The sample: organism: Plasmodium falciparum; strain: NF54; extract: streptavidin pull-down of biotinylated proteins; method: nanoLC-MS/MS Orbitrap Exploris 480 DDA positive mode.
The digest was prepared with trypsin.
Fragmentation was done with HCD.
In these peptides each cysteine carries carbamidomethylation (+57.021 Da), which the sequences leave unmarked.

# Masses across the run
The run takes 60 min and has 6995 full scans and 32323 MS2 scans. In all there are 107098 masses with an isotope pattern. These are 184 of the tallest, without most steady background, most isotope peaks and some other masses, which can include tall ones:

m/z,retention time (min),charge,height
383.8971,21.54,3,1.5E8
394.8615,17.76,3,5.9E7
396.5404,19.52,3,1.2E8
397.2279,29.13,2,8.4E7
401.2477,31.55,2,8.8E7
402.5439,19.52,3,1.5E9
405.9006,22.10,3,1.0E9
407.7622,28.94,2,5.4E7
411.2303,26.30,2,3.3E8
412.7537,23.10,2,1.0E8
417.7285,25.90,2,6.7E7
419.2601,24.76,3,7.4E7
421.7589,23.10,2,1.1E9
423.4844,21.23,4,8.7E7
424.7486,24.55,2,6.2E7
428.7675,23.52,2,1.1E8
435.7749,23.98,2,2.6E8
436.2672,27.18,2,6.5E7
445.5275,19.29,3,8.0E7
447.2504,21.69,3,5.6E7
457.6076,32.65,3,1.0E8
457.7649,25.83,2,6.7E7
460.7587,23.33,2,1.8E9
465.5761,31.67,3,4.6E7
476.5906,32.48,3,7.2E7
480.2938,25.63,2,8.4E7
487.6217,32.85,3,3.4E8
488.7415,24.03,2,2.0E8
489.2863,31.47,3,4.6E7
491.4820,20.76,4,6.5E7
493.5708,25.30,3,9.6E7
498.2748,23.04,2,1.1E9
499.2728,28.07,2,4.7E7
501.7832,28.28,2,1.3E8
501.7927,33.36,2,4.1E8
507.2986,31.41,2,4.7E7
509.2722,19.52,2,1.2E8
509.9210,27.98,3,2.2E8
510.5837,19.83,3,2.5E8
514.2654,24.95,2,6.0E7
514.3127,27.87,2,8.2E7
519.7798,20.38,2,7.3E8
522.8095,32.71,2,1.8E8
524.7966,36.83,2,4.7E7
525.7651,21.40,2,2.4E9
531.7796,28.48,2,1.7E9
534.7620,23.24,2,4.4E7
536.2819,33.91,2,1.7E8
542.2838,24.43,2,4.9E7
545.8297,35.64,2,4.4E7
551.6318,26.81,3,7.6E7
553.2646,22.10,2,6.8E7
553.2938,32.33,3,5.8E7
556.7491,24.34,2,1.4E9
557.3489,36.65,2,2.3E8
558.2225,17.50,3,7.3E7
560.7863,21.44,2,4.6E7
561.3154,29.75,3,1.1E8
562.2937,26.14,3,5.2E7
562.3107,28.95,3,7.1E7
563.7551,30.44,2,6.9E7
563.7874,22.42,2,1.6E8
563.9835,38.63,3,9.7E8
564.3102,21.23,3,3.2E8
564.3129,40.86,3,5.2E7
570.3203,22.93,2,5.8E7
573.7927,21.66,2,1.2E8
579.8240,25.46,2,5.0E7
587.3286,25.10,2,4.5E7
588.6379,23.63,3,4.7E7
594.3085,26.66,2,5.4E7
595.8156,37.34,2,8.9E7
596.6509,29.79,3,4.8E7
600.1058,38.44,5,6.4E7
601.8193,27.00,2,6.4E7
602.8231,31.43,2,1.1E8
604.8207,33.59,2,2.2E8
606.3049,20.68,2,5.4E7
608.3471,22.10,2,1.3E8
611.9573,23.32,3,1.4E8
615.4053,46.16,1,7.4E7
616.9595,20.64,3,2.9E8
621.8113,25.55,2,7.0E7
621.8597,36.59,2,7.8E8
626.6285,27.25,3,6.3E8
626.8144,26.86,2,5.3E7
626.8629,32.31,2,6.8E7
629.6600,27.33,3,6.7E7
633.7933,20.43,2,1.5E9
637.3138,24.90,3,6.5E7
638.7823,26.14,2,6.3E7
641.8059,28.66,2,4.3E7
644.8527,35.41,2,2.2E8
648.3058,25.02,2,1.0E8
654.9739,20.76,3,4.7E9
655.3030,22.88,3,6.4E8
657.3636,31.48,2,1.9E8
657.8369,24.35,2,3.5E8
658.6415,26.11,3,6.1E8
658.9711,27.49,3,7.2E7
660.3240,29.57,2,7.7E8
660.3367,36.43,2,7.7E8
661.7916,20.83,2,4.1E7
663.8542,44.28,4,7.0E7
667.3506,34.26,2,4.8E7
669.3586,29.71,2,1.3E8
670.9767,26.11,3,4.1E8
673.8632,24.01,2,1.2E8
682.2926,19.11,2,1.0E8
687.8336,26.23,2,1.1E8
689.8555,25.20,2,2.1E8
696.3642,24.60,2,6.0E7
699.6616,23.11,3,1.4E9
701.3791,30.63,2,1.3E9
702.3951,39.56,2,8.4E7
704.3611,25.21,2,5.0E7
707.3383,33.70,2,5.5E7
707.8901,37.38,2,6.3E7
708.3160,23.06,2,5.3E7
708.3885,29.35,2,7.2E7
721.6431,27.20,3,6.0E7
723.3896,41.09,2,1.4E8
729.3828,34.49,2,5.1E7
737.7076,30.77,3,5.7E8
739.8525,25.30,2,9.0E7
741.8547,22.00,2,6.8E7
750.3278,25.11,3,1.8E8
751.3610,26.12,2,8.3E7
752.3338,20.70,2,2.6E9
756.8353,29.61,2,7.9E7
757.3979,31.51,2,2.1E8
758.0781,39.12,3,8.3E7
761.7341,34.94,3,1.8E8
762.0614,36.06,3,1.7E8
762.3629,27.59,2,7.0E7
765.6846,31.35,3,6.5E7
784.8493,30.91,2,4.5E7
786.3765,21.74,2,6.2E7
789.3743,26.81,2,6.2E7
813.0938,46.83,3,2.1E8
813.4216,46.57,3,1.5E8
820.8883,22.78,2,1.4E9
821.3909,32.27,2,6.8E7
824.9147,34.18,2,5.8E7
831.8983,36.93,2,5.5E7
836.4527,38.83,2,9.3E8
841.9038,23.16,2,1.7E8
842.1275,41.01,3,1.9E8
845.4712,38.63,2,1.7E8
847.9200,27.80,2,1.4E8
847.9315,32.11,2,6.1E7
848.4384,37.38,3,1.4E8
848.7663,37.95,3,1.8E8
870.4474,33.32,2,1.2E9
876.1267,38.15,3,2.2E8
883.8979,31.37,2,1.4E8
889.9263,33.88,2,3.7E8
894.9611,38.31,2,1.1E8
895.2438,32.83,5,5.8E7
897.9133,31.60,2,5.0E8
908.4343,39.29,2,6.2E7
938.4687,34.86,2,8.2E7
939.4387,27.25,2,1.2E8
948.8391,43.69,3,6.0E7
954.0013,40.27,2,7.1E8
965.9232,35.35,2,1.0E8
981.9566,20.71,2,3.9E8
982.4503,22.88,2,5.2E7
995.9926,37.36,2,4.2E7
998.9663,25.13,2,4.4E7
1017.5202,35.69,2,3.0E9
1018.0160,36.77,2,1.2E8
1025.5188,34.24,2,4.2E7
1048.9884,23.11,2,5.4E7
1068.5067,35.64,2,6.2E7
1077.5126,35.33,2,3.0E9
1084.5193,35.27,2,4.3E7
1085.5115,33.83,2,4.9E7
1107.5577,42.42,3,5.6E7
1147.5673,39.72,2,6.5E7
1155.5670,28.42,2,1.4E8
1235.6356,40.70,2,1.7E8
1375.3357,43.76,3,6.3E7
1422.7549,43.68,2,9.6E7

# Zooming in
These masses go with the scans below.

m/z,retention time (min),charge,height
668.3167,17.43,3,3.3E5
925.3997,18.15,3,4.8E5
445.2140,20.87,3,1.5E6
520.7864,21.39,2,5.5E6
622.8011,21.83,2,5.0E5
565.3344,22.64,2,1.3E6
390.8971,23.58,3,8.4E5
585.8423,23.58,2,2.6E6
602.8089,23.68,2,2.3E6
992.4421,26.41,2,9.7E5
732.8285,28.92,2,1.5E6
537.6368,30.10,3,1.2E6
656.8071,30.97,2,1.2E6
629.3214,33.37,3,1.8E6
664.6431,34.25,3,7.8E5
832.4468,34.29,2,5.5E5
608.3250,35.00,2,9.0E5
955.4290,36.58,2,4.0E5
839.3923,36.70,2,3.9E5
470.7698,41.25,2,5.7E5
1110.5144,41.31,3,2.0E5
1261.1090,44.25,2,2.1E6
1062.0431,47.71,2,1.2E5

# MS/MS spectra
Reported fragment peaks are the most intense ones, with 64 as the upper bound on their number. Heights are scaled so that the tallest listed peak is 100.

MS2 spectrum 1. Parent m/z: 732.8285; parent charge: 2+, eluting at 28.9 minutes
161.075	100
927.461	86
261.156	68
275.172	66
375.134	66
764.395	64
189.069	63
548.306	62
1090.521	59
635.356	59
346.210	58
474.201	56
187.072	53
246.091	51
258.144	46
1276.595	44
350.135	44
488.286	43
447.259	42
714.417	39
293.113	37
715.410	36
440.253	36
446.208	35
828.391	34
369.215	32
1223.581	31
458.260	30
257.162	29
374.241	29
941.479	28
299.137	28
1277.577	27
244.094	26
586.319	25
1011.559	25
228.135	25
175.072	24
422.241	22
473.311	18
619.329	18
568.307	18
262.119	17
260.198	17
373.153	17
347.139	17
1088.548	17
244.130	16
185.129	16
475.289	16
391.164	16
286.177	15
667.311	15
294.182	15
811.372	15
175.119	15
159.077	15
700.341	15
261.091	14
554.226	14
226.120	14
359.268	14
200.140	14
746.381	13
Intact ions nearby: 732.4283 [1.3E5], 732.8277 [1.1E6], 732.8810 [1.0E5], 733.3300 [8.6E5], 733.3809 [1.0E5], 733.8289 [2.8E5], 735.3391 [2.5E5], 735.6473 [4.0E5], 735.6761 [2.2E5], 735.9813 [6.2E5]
Shortlist: {"GMGEYYEFNINK": 0.99}
Ion assignments: y2 = 261.156, y3 = 374.241, y4 = 488.286, y5 = 635.356, y6 = 764.395, y7 = 927.461, y8 = 1090.521, y10 = 1276.595, b2 = 189.069, b3 = 246.091, b4 = 375.134, y2-NH3 = 244.130, y6-H2O = 746.381, a2 = 161.075, a4 = 347.139, internal GEY = 350.135, internal EFN-H2O = 373.153, internal EFN = 391.164, internal YEFN = 554.226

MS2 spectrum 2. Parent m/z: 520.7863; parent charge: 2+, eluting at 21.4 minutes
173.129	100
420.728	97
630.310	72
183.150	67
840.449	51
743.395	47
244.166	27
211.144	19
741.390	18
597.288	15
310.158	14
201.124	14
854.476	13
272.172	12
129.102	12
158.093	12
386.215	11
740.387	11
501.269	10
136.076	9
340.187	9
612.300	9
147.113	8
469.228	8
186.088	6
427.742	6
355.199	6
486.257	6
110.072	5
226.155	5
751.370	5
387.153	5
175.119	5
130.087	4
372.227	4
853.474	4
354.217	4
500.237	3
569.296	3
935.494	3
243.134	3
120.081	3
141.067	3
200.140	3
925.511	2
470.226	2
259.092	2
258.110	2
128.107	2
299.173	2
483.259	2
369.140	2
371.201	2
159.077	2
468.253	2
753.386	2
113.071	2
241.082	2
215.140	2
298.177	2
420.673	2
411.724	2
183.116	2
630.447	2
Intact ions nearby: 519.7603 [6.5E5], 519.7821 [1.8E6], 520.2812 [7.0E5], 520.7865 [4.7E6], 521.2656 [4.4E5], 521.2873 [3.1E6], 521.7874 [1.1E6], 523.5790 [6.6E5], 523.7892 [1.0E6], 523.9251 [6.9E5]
Shortlist: {"SLPIEEQPK": 0.99}
Ion assignments: y1 = 147.113, y2 = 244.166, y3 = 372.227, y4 = 501.269, y5 = 630.310, y6 = 743.395, y7 = 840.449, y7++ = 420.728, b2 = 201.124, b3 = 298.177, y1-H2O = 129.102, y1-NH3 = 130.087, y2-H2O = 226.155, y3-H2O = 354.217, y3-NH3 = 355.199, y4-H2O = 483.259, y5-H2O = 612.300, y7-H2O++ = 411.724, b2-H2O = 183.116, a2 = 173.129, internal LP-CO = 183.150, internal LP = 211.144, internal IE-CO = 215.140, internal EE-H2O = 241.082, internal IE = 243.134, internal EQ = 258.110, internal EE = 259.092, internal PIE = 340.187, internal EEQ-H2O = 369.140, internal EEQ = 387.153, internal PIEE = 469.228, internal IEEQ = 500.237, internal PIEEQ = 597.288

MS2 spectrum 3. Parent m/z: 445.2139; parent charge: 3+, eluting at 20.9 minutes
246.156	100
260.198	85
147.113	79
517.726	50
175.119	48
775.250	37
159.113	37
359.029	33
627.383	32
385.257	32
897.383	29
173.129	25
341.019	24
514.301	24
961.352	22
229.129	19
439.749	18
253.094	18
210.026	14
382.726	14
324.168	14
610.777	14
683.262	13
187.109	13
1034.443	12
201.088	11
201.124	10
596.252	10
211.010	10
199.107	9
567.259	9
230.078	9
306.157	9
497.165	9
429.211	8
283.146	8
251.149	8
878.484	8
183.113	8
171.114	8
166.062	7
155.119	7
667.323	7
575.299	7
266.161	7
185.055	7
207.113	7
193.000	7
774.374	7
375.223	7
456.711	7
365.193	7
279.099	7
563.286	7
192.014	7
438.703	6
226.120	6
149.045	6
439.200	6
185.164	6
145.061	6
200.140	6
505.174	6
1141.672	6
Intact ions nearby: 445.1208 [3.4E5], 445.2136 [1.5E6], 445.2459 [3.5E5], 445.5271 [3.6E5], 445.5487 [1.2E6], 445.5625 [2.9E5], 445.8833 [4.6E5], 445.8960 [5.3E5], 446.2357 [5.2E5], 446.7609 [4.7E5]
Shortlist: {"LSVHDDEYDIK": 0.99}
Ion assignments: y1 = 147.113, y2 = 260.198, y3 = 375.223, y5 = 667.323, y7 = 897.383, y8 = 1034.443, y8++ = 517.726, y9++ = 567.259, y10++ = 610.777, b2 = 201.124, b2-H2O = 183.113, a2 = 173.129, internal SVH-H2O = 306.157, internal SVH = 324.168, internal HDDE = 497.165

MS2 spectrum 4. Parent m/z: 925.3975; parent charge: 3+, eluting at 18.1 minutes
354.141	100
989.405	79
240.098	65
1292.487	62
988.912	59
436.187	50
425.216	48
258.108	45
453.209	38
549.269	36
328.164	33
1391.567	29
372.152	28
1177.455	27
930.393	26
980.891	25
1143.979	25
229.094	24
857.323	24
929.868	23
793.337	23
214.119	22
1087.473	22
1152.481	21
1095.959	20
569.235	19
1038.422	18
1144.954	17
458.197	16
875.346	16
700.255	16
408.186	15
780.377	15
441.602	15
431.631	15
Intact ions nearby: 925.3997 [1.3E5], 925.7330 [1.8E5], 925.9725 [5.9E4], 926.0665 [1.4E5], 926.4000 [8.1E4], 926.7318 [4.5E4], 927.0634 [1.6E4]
Shortlist: {"EQNVNNVTQNNQVDCSHEDICEK": 0.99}
Ion assignments: y3 = 436.187, y4 = 549.269, y6 = 793.337, y7 = 930.393, y9 = 1177.455, y10 = 1292.487, y11 = 1391.567, y16++ = 988.912, y17++ = 1038.422, y19++ = 1152.481, b2 = 258.108, b3 = 372.152, y15-NH3++ = 929.868, y19-NH3++ = 1143.979, b2-H2O = 240.098, b3-H2O = 354.141, b4-H2O = 453.209, b7-H2O = 780.377, internal NV = 214.119, internal NN = 229.094, internal TQNN = 458.197, y16++ M+1 = 989.405

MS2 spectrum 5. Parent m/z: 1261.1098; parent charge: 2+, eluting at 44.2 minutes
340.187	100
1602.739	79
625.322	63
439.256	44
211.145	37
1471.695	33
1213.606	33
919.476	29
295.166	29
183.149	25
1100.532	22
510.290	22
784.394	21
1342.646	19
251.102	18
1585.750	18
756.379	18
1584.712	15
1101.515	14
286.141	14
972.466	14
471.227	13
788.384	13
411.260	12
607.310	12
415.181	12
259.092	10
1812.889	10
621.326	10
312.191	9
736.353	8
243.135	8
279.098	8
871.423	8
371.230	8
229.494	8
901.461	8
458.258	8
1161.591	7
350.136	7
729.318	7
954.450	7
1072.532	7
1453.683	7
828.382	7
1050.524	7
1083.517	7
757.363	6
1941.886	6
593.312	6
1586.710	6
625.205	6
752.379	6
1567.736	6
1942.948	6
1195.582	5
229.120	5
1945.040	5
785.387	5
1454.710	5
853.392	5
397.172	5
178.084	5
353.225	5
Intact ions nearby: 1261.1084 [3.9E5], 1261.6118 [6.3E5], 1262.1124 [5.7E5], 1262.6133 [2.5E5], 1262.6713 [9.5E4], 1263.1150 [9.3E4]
Shortlist: {"KIESYYSTQIEEMPLEVADYL": 0.99}
Ion assignments: y2 = 295.166, y8 = 919.476, y9 = 1050.524, b3 = 371.230, b4 = 458.258, b5 = 621.326, b6 = 784.394, b7 = 871.423, b8 = 972.466, b9 = 1100.532, b10 = 1213.606, b10++ = 607.310, b11 = 1342.646, b12 = 1471.695, b12++ = 736.353, b13 = 1602.739, b15 = 1812.889, b16 = 1941.886, b20++ = 1195.582, y8-H2O = 901.461, b3-H2O = 353.225, b7-H2O = 853.392, b8-H2O = 954.450, b9-NH3 = 1083.517, b12-H2O = 1453.683, b13-H2O = 1584.712, a9 = 1072.532, internal PL-CO = 183.149, internal PL = 211.145, internal EV = 229.120, internal IE = 243.135, internal SY = 251.102, internal EE = 259.092, internal DY = 279.098, internal VAD = 286.141, internal PLE = 340.187, internal ADY = 350.136, internal EVAD = 415.181, internal PLEV = 439.256, internal EMPL = 471.227, internal PLEVA = 510.290, internal PLEVAD = 625.322

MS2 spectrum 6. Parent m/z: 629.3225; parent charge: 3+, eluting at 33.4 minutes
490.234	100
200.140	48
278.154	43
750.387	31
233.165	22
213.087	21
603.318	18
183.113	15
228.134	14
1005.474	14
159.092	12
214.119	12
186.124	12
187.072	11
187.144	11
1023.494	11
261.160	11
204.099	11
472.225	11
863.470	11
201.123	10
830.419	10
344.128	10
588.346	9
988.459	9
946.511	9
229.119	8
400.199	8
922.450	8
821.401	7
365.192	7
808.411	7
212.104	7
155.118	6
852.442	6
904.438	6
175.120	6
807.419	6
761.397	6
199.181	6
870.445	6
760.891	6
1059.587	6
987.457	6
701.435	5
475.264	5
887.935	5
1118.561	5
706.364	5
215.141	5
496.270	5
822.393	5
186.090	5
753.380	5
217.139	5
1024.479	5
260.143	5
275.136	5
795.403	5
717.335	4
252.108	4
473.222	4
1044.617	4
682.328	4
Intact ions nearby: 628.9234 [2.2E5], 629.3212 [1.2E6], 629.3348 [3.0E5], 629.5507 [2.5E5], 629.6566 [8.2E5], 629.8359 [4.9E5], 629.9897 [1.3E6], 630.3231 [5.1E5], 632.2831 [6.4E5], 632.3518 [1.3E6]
Shortlist: {"NLNIHNDTTIFIPDMK": 0.99}
Ion assignments: y2 = 278.154, y4 = 490.234, y5 = 603.318, y6 = 750.387, y7 = 863.470, b2 = 228.134, b6 = 706.364, b7 = 821.401, b8 = 922.450, b9 = 1023.494, y2-H2O = 260.143, y4-H2O = 472.225, y8-H2O = 946.511, b8-H2O = 904.438, b9-H2O = 1005.474, b10-H2O = 1118.561, a2 = 200.140, internal TI-CO = 187.144, internal PD = 213.087, internal TI = 215.141, internal IF-CO = 233.165, internal HN = 252.108, internal IF = 261.160, internal PDM = 344.128, internal NIH = 365.192

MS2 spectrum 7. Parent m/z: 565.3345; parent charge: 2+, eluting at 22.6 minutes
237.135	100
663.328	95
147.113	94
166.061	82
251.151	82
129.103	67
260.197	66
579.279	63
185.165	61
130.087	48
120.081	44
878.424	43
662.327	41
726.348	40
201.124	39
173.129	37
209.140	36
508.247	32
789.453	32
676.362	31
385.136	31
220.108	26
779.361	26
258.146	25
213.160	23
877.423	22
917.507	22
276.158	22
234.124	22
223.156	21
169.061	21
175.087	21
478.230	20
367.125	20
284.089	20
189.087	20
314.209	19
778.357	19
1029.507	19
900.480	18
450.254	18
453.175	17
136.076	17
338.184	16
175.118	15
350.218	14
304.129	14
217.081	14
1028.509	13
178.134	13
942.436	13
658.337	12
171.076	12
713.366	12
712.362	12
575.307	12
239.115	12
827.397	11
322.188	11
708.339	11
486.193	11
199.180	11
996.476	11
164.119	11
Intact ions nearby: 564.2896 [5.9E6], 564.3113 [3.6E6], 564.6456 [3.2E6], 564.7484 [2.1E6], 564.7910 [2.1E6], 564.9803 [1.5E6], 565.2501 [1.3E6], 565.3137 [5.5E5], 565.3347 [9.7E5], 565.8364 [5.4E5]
Shortlist: {"IVQLSNTNIK": 0.99}
Ion assignments: y1 = 147.113, y2 = 260.197, y6 = 676.362, y7 = 789.453, y8 = 917.507, b2 = 213.160, y1-H2O = 129.103, y1-NH3 = 130.087, y8-NH3 = 900.480, y8-H2O++ = 450.254, a2 = 185.165
Likely also present: VHTVLISTQHAEDIK, charge 3, m/z 564.31; its peaks: b2 = 237.135, b3 = 338.184, y5 = 575.307, y6 = 712.362, y9 = 1028.509

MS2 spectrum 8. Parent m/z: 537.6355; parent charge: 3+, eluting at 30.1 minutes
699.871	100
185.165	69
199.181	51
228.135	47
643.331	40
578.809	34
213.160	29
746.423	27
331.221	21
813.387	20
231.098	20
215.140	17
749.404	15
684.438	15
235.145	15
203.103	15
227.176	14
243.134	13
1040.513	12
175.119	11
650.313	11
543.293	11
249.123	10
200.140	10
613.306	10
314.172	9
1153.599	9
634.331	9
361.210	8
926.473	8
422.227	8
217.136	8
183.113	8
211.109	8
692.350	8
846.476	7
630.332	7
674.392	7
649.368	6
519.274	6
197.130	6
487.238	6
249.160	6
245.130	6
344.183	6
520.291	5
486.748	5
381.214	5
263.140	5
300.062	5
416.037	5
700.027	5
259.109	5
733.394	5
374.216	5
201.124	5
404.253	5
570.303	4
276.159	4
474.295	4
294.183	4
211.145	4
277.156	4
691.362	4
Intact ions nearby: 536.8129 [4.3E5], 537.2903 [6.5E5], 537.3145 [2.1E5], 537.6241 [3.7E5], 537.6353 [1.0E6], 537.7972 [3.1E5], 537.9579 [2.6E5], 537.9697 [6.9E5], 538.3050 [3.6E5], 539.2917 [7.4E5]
Shortlist: {"LVLEALENVPSDRR": 0.99}
Ion assignments: y1 = 175.119, y2 = 331.221, y5 = 630.332, y7++ = 422.227, y8++ = 486.748, y9++ = 543.293, y10++ = 578.809, y11++ = 643.331, y12++ = 699.871, y13++ = 749.404, b2 = 213.160, y5-NH3 = 613.306, y11-H2O++ = 634.331, y12-NH3++ = 691.362, a2 = 185.165, internal VP = 197.130, internal LE-CO = 215.140, internal LE = 243.134, internal LEA = 314.172
Likely also present: LITEINIYMDKEK, charge 3, m/z 537.29; its peaks: b2 = 227.176, y3 = 404.253, y6 = 813.387, y7 = 926.473, y8 = 1040.513, y9 = 1153.599

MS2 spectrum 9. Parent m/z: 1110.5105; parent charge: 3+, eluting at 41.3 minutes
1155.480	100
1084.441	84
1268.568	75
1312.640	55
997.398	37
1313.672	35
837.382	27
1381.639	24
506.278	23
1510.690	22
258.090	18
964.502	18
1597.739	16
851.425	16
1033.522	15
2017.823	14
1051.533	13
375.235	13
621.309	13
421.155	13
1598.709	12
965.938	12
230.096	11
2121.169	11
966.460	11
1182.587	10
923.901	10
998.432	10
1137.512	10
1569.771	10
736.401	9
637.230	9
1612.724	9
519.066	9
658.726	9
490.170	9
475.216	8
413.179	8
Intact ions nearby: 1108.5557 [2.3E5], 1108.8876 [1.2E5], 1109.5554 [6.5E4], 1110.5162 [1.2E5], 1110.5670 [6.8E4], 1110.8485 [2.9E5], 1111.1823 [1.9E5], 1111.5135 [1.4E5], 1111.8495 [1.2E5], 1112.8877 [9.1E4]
Shortlist: {"SHTSPILDLSFNPCYSEILASCSEDMSIR": 0.99}
Ion assignments: y3 = 375.235, y4 = 506.278, y5 = 621.309, y7 = 837.382, y8 = 997.398, y9 = 1084.441, y10 = 1155.480, y11 = 1268.568, y12 = 1381.639, y13 = 1510.690, y14 = 1597.739, b4 = 413.179, b7 = 736.401, b8 = 851.425, b9 = 964.502, b10 = 1051.533, b12 = 1312.640, y28-H2O++ = 1612.724, b10-H2O = 1033.522, b17-H2O++ = 965.938, internal PC-CO = 230.096, internal PC = 258.090, internal PCY = 421.155, internal PCYSE = 637.230

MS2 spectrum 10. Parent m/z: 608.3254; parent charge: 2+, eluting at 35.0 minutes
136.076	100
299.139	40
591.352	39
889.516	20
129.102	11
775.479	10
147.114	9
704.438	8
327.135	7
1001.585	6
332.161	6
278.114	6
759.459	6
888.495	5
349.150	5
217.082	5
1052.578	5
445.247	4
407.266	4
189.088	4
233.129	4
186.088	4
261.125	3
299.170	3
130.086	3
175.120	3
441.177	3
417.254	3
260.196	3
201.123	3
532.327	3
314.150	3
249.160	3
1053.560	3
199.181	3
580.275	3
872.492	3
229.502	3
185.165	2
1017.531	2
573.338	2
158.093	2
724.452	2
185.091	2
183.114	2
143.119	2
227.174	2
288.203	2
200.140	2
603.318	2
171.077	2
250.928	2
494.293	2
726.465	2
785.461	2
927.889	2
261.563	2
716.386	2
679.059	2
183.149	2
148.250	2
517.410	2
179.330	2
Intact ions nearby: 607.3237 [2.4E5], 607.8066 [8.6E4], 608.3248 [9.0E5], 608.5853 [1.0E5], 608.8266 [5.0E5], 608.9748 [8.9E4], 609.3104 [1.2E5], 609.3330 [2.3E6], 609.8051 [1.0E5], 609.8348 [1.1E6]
Shortlist: {"YYNALPSFLK": 0.99}
Ion assignments: y1 = 147.114, y2 = 260.196, y3 = 407.266, y4 = 494.293, y5 = 591.352, y6 = 704.438, y7 = 775.479, y8 = 889.516, y9 = 1052.578, b2 = 327.135, b3 = 441.177, y1-H2O = 129.102, y1-NH3 = 130.086, y5-H2O = 573.338, y8-NH3 = 872.492, a2 = 299.139, internal NA-CO = 158.093, internal PS = 185.091, internal NA = 186.088, internal YN = 278.114, internal NAL = 299.170, internal PSF-H2O = 314.150, internal PSF = 332.161, internal YNA = 349.150, internal LPSF = 445.247, Y immonium = 136.076

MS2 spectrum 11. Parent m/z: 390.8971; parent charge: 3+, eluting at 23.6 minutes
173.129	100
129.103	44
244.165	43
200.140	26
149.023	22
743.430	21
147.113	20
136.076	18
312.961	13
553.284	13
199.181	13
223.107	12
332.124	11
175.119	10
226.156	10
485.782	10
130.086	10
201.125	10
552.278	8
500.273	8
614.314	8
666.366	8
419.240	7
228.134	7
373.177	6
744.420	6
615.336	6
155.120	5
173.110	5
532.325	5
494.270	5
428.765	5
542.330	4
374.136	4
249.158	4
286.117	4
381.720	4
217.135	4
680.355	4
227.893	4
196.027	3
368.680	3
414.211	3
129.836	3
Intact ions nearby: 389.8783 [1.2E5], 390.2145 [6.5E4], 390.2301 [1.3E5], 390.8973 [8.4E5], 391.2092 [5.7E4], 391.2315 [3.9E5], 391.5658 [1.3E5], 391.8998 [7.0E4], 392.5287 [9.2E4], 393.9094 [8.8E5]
Shortlist: {"SLNIKEEIPK": 0.99}
Ion assignments: y1 = 147.113, y2 = 244.165, y5 = 615.336, y6 = 743.430, y7++ = 428.765, y8++ = 485.782, y9++ = 542.330, b2 = 201.125, y1-H2O = 129.103, y1-NH3 = 130.086, y2-H2O = 226.156, a2 = 173.129, internal LN-CO = 200.140, internal LN = 228.134, internal IKEE = 500.273

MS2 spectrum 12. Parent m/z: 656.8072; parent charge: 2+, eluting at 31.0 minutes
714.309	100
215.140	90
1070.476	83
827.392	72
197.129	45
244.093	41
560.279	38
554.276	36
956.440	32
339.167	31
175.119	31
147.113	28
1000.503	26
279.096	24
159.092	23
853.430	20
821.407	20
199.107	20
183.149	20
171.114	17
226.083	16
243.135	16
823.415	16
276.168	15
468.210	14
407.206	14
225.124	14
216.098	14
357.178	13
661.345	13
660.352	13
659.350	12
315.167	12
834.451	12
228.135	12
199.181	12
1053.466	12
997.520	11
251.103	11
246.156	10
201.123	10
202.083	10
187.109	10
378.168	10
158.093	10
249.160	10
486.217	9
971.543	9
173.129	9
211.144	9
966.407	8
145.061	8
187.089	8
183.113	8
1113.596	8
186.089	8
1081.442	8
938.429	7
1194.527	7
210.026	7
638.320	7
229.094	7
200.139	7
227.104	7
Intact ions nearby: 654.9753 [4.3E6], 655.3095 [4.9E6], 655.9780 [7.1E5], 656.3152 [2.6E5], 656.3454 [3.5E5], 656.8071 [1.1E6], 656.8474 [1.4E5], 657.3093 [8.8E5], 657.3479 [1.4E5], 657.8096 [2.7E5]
Shortlist: {"EINELCFMTR": 0.99}
Ion assignments: y1 = 175.119, y2 = 276.168, y3 = 407.206, y4 = 554.276, y5 = 714.309, y6 = 827.392, y7 = 956.440, y8 = 1070.476, b2 = 243.135, b3 = 357.178, b4 = 486.217, y1-NH3 = 158.093, y7-H2O = 938.429, b2-H2O = 225.124, b3-H2O = 339.167, b4-H2O = 468.210, a2 = 215.140, internal IN-CO = 200.139, internal NE-CO = 216.098, internal NE-H2O = 226.083, internal IN = 228.135, internal NE = 244.093

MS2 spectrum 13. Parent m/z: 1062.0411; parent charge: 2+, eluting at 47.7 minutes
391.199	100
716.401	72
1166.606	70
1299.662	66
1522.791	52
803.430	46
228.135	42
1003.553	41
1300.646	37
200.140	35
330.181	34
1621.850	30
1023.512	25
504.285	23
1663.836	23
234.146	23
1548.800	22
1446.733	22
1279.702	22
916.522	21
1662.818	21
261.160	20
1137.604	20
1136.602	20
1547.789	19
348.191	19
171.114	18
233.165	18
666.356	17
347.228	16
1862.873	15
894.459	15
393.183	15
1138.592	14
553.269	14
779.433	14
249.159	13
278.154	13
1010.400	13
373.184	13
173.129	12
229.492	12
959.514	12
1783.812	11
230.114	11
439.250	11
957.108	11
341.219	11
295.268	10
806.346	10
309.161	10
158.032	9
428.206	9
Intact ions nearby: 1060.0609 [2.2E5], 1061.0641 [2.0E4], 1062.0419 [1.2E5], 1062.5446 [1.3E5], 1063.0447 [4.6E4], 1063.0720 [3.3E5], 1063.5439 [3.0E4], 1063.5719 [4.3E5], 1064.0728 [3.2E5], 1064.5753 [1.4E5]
Shortlist: {"IFSIDTFYIEDIINYTR": 0.99}
Ion assignments: y4 = 553.269, y5 = 666.356, y6 = 779.433, y7 = 894.459, y8 = 1023.512, y9 = 1136.602, y10 = 1299.662, y11 = 1446.733, y12 = 1547.789, y13 = 1662.818, b2 = 261.160, b3 = 348.191, b3-H2O = 330.181, a2 = 233.165, internal IIN = 341.219, internal INY = 391.199, internal IINY = 504.285, y9 M+1 = 1137.604, y12 M+1 = 1548.800

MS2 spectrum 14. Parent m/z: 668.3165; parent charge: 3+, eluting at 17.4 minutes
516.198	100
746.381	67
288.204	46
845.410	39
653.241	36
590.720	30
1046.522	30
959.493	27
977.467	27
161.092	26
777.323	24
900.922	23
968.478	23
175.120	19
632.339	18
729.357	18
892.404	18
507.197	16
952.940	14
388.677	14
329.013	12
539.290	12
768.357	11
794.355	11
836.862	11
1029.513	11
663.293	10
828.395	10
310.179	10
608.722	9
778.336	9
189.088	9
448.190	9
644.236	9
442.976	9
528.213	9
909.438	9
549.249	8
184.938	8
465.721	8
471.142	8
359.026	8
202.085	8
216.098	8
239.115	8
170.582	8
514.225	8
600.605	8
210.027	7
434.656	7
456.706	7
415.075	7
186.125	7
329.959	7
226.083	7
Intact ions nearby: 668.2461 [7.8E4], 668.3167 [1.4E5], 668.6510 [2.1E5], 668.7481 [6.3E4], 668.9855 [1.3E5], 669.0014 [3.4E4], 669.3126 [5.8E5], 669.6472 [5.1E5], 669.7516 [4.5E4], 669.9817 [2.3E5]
Shortlist: {"QQTHANNYSNVNTQDIR": 0.90}
Ion assignments: y1 = 175.120, y2 = 288.204, y5 = 632.339, y6 = 746.381, y8 = 959.493, y9 = 1046.522, b7 = 794.355, y6-NH3 = 729.357, b2-H2O = 239.115, b6-NH3 = 663.293, b7-NH3 = 777.323, b7-H2O++ = 388.677

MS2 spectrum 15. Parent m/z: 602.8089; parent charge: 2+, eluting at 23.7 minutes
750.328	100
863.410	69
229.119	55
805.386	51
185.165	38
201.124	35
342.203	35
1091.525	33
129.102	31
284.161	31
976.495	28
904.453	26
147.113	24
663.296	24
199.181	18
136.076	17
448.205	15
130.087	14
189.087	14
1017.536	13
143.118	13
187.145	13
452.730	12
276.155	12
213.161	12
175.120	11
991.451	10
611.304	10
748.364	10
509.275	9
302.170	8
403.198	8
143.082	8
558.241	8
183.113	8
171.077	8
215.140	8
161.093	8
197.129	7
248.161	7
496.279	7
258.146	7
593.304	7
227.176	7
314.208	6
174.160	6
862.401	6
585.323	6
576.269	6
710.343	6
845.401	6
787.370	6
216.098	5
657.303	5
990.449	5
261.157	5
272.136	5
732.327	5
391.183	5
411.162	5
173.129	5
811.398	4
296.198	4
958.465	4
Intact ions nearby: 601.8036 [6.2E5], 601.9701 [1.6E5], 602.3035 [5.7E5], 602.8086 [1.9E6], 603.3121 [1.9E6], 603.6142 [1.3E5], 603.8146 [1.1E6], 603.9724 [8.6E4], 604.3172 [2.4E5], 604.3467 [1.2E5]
Shortlist: {"IDILSSQGDEK": 0.99}
Ion assignments: y1 = 147.113, y2 = 276.155, y3 = 391.183, y4 = 448.205, y5 = 576.269, y6 = 663.296, y7 = 750.328, y8 = 863.410, y9 = 976.495, y10 = 1091.525, b2 = 229.119, b3 = 342.203, y1-H2O = 129.102, y1-NH3 = 130.087, y2-H2O = 258.146, y8-H2O = 845.401, a2 = 201.124, a3 = 314.208, internal IL-CO = 199.181, internal SQ = 216.098, internal IL = 227.176
Likely also present: STLVGHDTFTK, charge 2, m/z 603.31; its peaks: b2 = 189.087, y2 = 248.161, b3 = 302.170, y4 = 496.279, y5 = 611.304, y6 = 748.364, y7 = 805.386, b8 = 811.398, y8 = 904.453, b9 = 958.465, y9 = 1017.536

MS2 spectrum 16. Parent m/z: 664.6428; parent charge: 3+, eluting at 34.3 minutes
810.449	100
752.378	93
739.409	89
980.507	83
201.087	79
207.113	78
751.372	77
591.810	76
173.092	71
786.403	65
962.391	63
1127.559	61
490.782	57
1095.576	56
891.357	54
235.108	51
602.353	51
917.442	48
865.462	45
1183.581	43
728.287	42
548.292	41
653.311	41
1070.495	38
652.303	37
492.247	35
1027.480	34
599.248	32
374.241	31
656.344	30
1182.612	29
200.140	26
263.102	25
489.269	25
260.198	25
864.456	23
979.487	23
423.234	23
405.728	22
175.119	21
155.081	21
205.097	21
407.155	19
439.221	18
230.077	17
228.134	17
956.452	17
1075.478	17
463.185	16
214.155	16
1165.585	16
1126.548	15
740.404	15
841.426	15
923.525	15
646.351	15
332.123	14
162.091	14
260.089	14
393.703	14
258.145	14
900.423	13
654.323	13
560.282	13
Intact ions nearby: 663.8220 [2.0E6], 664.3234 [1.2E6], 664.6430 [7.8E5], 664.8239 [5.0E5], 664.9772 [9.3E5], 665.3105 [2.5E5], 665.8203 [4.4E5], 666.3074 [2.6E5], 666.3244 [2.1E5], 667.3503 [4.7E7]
Shortlist: {"KDSLLNDMLAYECYEK": 0.90}
Ion assignments: y3 = 439.221, y4 = 599.248, y5 = 728.287, y6 = 891.357, y7 = 962.391, y8 = 1075.478, b7 = 786.403, b7++ = 393.703, b8 = 917.442, y2-H2O = 258.145, b8-NH3 = 900.423

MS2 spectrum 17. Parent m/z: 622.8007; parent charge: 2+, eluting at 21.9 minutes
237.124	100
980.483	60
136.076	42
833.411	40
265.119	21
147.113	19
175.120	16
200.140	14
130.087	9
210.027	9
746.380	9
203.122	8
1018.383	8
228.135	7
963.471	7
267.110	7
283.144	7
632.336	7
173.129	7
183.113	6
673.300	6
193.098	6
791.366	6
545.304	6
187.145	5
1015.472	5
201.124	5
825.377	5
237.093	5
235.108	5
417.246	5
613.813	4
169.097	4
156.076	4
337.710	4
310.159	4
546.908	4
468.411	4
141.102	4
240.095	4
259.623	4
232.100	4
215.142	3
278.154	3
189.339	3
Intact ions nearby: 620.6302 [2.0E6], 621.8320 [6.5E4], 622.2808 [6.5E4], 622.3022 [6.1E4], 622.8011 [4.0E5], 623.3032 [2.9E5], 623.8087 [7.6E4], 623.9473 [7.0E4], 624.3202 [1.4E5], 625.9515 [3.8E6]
Shortlist: {"TYFSNSQLER": 0.99}
Ion assignments: y1 = 175.120, y3 = 417.246, y4 = 545.304, y5 = 632.336, y6 = 746.380, y7 = 833.411, y8 = 980.483, b2 = 265.119, a2 = 237.124, internal FS = 235.108, Y immonium = 136.076

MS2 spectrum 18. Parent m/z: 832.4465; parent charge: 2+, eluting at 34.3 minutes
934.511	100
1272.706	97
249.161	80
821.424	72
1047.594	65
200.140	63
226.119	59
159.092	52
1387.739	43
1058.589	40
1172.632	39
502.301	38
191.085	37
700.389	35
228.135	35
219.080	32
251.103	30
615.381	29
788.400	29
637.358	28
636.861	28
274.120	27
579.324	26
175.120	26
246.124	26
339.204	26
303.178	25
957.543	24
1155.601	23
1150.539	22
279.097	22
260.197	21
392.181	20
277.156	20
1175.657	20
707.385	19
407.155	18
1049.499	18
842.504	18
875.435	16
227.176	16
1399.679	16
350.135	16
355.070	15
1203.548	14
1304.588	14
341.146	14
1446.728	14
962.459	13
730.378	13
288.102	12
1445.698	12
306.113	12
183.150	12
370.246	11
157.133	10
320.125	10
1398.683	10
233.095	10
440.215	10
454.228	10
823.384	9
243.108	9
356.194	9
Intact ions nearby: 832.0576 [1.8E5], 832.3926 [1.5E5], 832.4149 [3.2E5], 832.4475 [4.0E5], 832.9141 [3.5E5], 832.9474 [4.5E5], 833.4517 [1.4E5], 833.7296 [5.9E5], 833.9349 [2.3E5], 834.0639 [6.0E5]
Shortlist: {"YIDPQLLNQYIQR": 0.99}
Ion assignments: y1 = 175.120, y2 = 303.178, y4 = 579.324, y5 = 707.385, y6 = 821.424, y7 = 934.511, y8 = 1047.594, y9 = 1175.657, y10 = 1272.706, y10++ = 636.861, y11 = 1387.739, b2 = 277.156, b3 = 392.181, b6 = 730.378, a2 = 249.161, internal PQL = 339.204, internal DPQ = 341.146, internal LNQ = 356.194, internal IDPQ = 454.228, y10++ M+1 = 637.358

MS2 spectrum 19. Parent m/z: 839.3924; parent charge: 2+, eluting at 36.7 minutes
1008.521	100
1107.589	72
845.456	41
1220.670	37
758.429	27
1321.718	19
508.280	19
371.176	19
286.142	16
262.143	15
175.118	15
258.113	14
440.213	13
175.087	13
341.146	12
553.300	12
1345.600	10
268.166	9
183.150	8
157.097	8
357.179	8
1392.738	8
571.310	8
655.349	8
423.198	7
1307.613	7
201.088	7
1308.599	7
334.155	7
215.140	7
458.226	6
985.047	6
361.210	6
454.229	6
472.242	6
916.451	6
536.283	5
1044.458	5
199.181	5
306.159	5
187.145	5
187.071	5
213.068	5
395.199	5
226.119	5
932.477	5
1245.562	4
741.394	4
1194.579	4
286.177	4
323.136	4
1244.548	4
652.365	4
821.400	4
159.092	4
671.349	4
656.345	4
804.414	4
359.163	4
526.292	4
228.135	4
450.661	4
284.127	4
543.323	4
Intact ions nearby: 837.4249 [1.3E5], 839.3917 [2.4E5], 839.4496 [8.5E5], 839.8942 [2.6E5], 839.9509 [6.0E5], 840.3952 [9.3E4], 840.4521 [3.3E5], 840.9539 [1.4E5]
Shortlist: {"CPINNYNFFFVDK": 0.90}
Ion assignments: y2 = 262.143, y3 = 361.210, y4 = 508.280, y5 = 655.349, y10 = 1307.613, b3 = 371.176
Likely also present: VGEATLVYSPIMLER, charge 2, m/z 839.45; its peaks: b2 = 157.097, y1 = 175.118, b3 = 286.142, b4 = 357.179, b5 = 458.226, b6 = 571.310, y6 = 758.429, y7 = 845.456, y8 = 1008.521, y9 = 1107.589, y10 = 1220.670, y11 = 1321.718

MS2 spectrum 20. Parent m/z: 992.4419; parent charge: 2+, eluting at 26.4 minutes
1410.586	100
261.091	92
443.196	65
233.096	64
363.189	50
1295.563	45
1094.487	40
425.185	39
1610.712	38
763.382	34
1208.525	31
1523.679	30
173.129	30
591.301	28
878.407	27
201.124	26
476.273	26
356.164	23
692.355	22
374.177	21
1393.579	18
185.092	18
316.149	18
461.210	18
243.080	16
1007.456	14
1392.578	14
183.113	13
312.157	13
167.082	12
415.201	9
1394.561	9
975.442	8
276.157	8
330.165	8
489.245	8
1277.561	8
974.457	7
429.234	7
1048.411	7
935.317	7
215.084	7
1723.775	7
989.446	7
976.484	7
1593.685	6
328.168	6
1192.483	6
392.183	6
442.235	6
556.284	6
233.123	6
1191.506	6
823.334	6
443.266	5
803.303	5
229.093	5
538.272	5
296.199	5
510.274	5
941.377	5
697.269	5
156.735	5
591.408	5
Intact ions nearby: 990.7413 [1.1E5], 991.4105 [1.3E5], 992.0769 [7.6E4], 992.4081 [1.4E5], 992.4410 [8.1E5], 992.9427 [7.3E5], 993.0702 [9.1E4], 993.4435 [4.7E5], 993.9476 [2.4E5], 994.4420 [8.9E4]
Shortlist: {"EMLSIDSNSEDATDISEK": 0.99}
Ion assignments: y2 = 276.157, y3 = 363.189, y4 = 476.273, y5 = 591.301, y6 = 692.355, y7 = 763.382, y8 = 878.407, y9 = 1007.456, y10 = 1094.487, y11 = 1208.525, y12 = 1295.563, y13 = 1410.586, y14 = 1523.679, y15 = 1610.712, y16 = 1723.775, b2 = 261.091, b3 = 374.177, b4 = 461.210, b13 = 1393.579, y9-H2O = 989.446, y11-NH3 = 1191.506, y12-H2O = 1277.561, y13-H2O = 1392.578, y15-NH3 = 1593.685, b2-H2O = 243.080, b3-H2O = 356.164, b4-H2O = 443.196, b5-H2O = 556.284, a2 = 233.096, internal LS-CO = 173.129, internal LS-H2O = 183.113, internal LS = 201.124, internal TDI-H2O = 312.157, internal SID = 316.149, internal TDI = 330.165, internal LSID = 429.234

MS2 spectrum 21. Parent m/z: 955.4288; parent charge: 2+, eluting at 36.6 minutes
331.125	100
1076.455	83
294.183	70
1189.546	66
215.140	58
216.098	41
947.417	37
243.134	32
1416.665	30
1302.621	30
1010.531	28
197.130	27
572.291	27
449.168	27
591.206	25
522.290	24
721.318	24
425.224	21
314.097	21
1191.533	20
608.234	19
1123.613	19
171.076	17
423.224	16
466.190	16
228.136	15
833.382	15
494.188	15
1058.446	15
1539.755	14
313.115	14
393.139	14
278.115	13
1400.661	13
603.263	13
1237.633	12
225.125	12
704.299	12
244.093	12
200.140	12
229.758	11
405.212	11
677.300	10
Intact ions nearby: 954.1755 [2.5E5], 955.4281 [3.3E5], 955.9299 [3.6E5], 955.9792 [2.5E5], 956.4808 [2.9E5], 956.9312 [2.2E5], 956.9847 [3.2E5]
Shortlist: {"TNDYNLIENCTFMFK": 0.99}
Ion assignments: y2 = 294.183, y3 = 425.224, y4 = 572.291, y6 = 833.382, y7 = 947.417, y8 = 1076.455, y9 = 1189.546, y10 = 1302.621, y11 = 1416.665, b2 = 216.098, b3 = 331.125, b4 = 494.188, b5 = 608.234, b6 = 721.318, y8-H2O = 1058.446, b3-H2O = 313.115, b3-NH3 = 314.097, b5-NH3 = 591.206, b6-NH3 = 704.299, internal NL-CO = 200.140, internal NL = 228.136, internal EN = 244.093, internal YN = 278.115, internal NDY = 393.139
Likely also present: EIESTNNLNFNIVEFK, charge 2, m/z 955.98; its peaks: b2 = 243.134, y3 = 423.224, y4 = 522.290, y8 = 1010.531, y9 = 1123.613

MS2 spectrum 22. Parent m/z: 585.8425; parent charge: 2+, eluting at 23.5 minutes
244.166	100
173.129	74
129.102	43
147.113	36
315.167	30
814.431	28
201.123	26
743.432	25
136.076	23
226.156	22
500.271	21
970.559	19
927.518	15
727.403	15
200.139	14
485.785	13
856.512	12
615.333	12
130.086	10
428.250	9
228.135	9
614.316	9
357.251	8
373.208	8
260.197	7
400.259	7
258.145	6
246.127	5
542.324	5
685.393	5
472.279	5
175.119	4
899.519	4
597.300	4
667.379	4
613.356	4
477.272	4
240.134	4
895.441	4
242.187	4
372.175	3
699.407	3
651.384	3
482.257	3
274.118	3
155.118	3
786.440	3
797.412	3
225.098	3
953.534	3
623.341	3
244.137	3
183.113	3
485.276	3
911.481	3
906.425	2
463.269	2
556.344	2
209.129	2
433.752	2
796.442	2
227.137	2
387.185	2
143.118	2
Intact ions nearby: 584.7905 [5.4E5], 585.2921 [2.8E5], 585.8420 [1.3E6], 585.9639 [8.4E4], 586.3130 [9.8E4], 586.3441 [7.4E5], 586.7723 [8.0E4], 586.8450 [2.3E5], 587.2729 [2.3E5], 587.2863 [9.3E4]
The same neutral mass as scan 11, at another charge and at about the same time. The peaks in common include that scan's b2, y1, y2, y5, y6, y8++ and y9++.
Shortlist: {"SLNIKEEIPK": 0.99}
Ion assignments: y1 = 147.113, y2 = 244.166, y3 = 357.251, y5 = 615.333, y6 = 743.432, y7 = 856.512, y8 = 970.559, y8++ = 485.785, y9++ = 542.324, b2 = 201.123, b3 = 315.167, b4 = 428.250, b5 = 556.344, b6 = 685.393, b7 = 814.431, b8 = 927.518, y1-H2O = 129.102, y1-NH3 = 130.086, y2-H2O = 226.156, y2-NH3 = 227.137, y8-NH3 = 953.534, y8-NH3++ = 477.272, b2-H2O = 183.113, b6-H2O = 667.379, b7-NH3 = 797.412, a2 = 173.129, a4 = 400.259, a7 = 786.440, a8 = 899.519, internal LN-CO = 200.139, internal LN = 228.135, internal KE-H2O = 240.134, internal IK = 242.187, internal KE = 258.145, internal EEI = 372.175, internal KEE = 387.185, internal NIKE = 485.276, internal IKEE = 500.271

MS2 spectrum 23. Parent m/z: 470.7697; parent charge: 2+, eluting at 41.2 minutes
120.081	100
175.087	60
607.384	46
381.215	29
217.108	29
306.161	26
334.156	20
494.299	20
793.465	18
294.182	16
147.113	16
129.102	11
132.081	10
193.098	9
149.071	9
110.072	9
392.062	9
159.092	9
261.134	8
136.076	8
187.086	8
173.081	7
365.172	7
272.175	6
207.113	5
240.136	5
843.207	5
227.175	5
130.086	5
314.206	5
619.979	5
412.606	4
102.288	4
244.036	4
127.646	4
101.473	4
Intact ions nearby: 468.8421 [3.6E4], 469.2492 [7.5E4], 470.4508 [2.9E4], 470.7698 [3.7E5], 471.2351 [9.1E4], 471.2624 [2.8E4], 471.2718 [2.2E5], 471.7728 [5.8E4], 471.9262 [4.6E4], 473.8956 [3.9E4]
Shortlist: {"FWILSFK": 0.99}
Ion assignments: y1 = 147.113, y2 = 294.182, y3 = 381.215, y4 = 494.299, y5 = 607.384, y6 = 793.465, b2 = 334.156, y1-H2O = 129.102, y1-NH3 = 130.086, a2 = 306.161, internal IL = 227.175, internal ILS = 314.206, F immonium = 120.081, W immonium = 159.092

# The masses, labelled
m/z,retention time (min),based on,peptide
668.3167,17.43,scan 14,QQTHANNYSNVNTQDIR
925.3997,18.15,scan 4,EQNVNNVTQNNQVDCSHEDICEK
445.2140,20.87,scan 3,LSVHDDEYDIK
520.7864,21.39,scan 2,SLPIEEQPK
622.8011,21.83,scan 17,TYFSNSQLER
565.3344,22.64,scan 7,IVQLSNTNIK
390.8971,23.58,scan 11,SLNIKEEIPK
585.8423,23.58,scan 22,SLNIKEEIPK
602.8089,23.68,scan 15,IDILSSQGDEK
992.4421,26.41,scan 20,EMLSIDSNSEDATDISEK
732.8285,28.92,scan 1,GMGEYYEFNINK
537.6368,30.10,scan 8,LVLEALENVPSDRR
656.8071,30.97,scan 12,EINELCFMTR
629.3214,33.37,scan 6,NLNIHNDTTIFIPDMK
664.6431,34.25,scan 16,KDSLLNDMLAYECYEK
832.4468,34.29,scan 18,YIDPQLLNQYIQR
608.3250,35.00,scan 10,YYNALPSFLK
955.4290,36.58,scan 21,TNDYNLIENCTFMFK
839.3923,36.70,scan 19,CPINNYNFFFVDK
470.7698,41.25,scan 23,FWILSFK
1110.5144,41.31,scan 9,SHTSPILDLSFNPCYSEILASCSEDMSIR
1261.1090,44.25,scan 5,KIESYYSTQIEEMPLEVADYL
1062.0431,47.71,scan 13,IFSIDTFYIEDIINYTR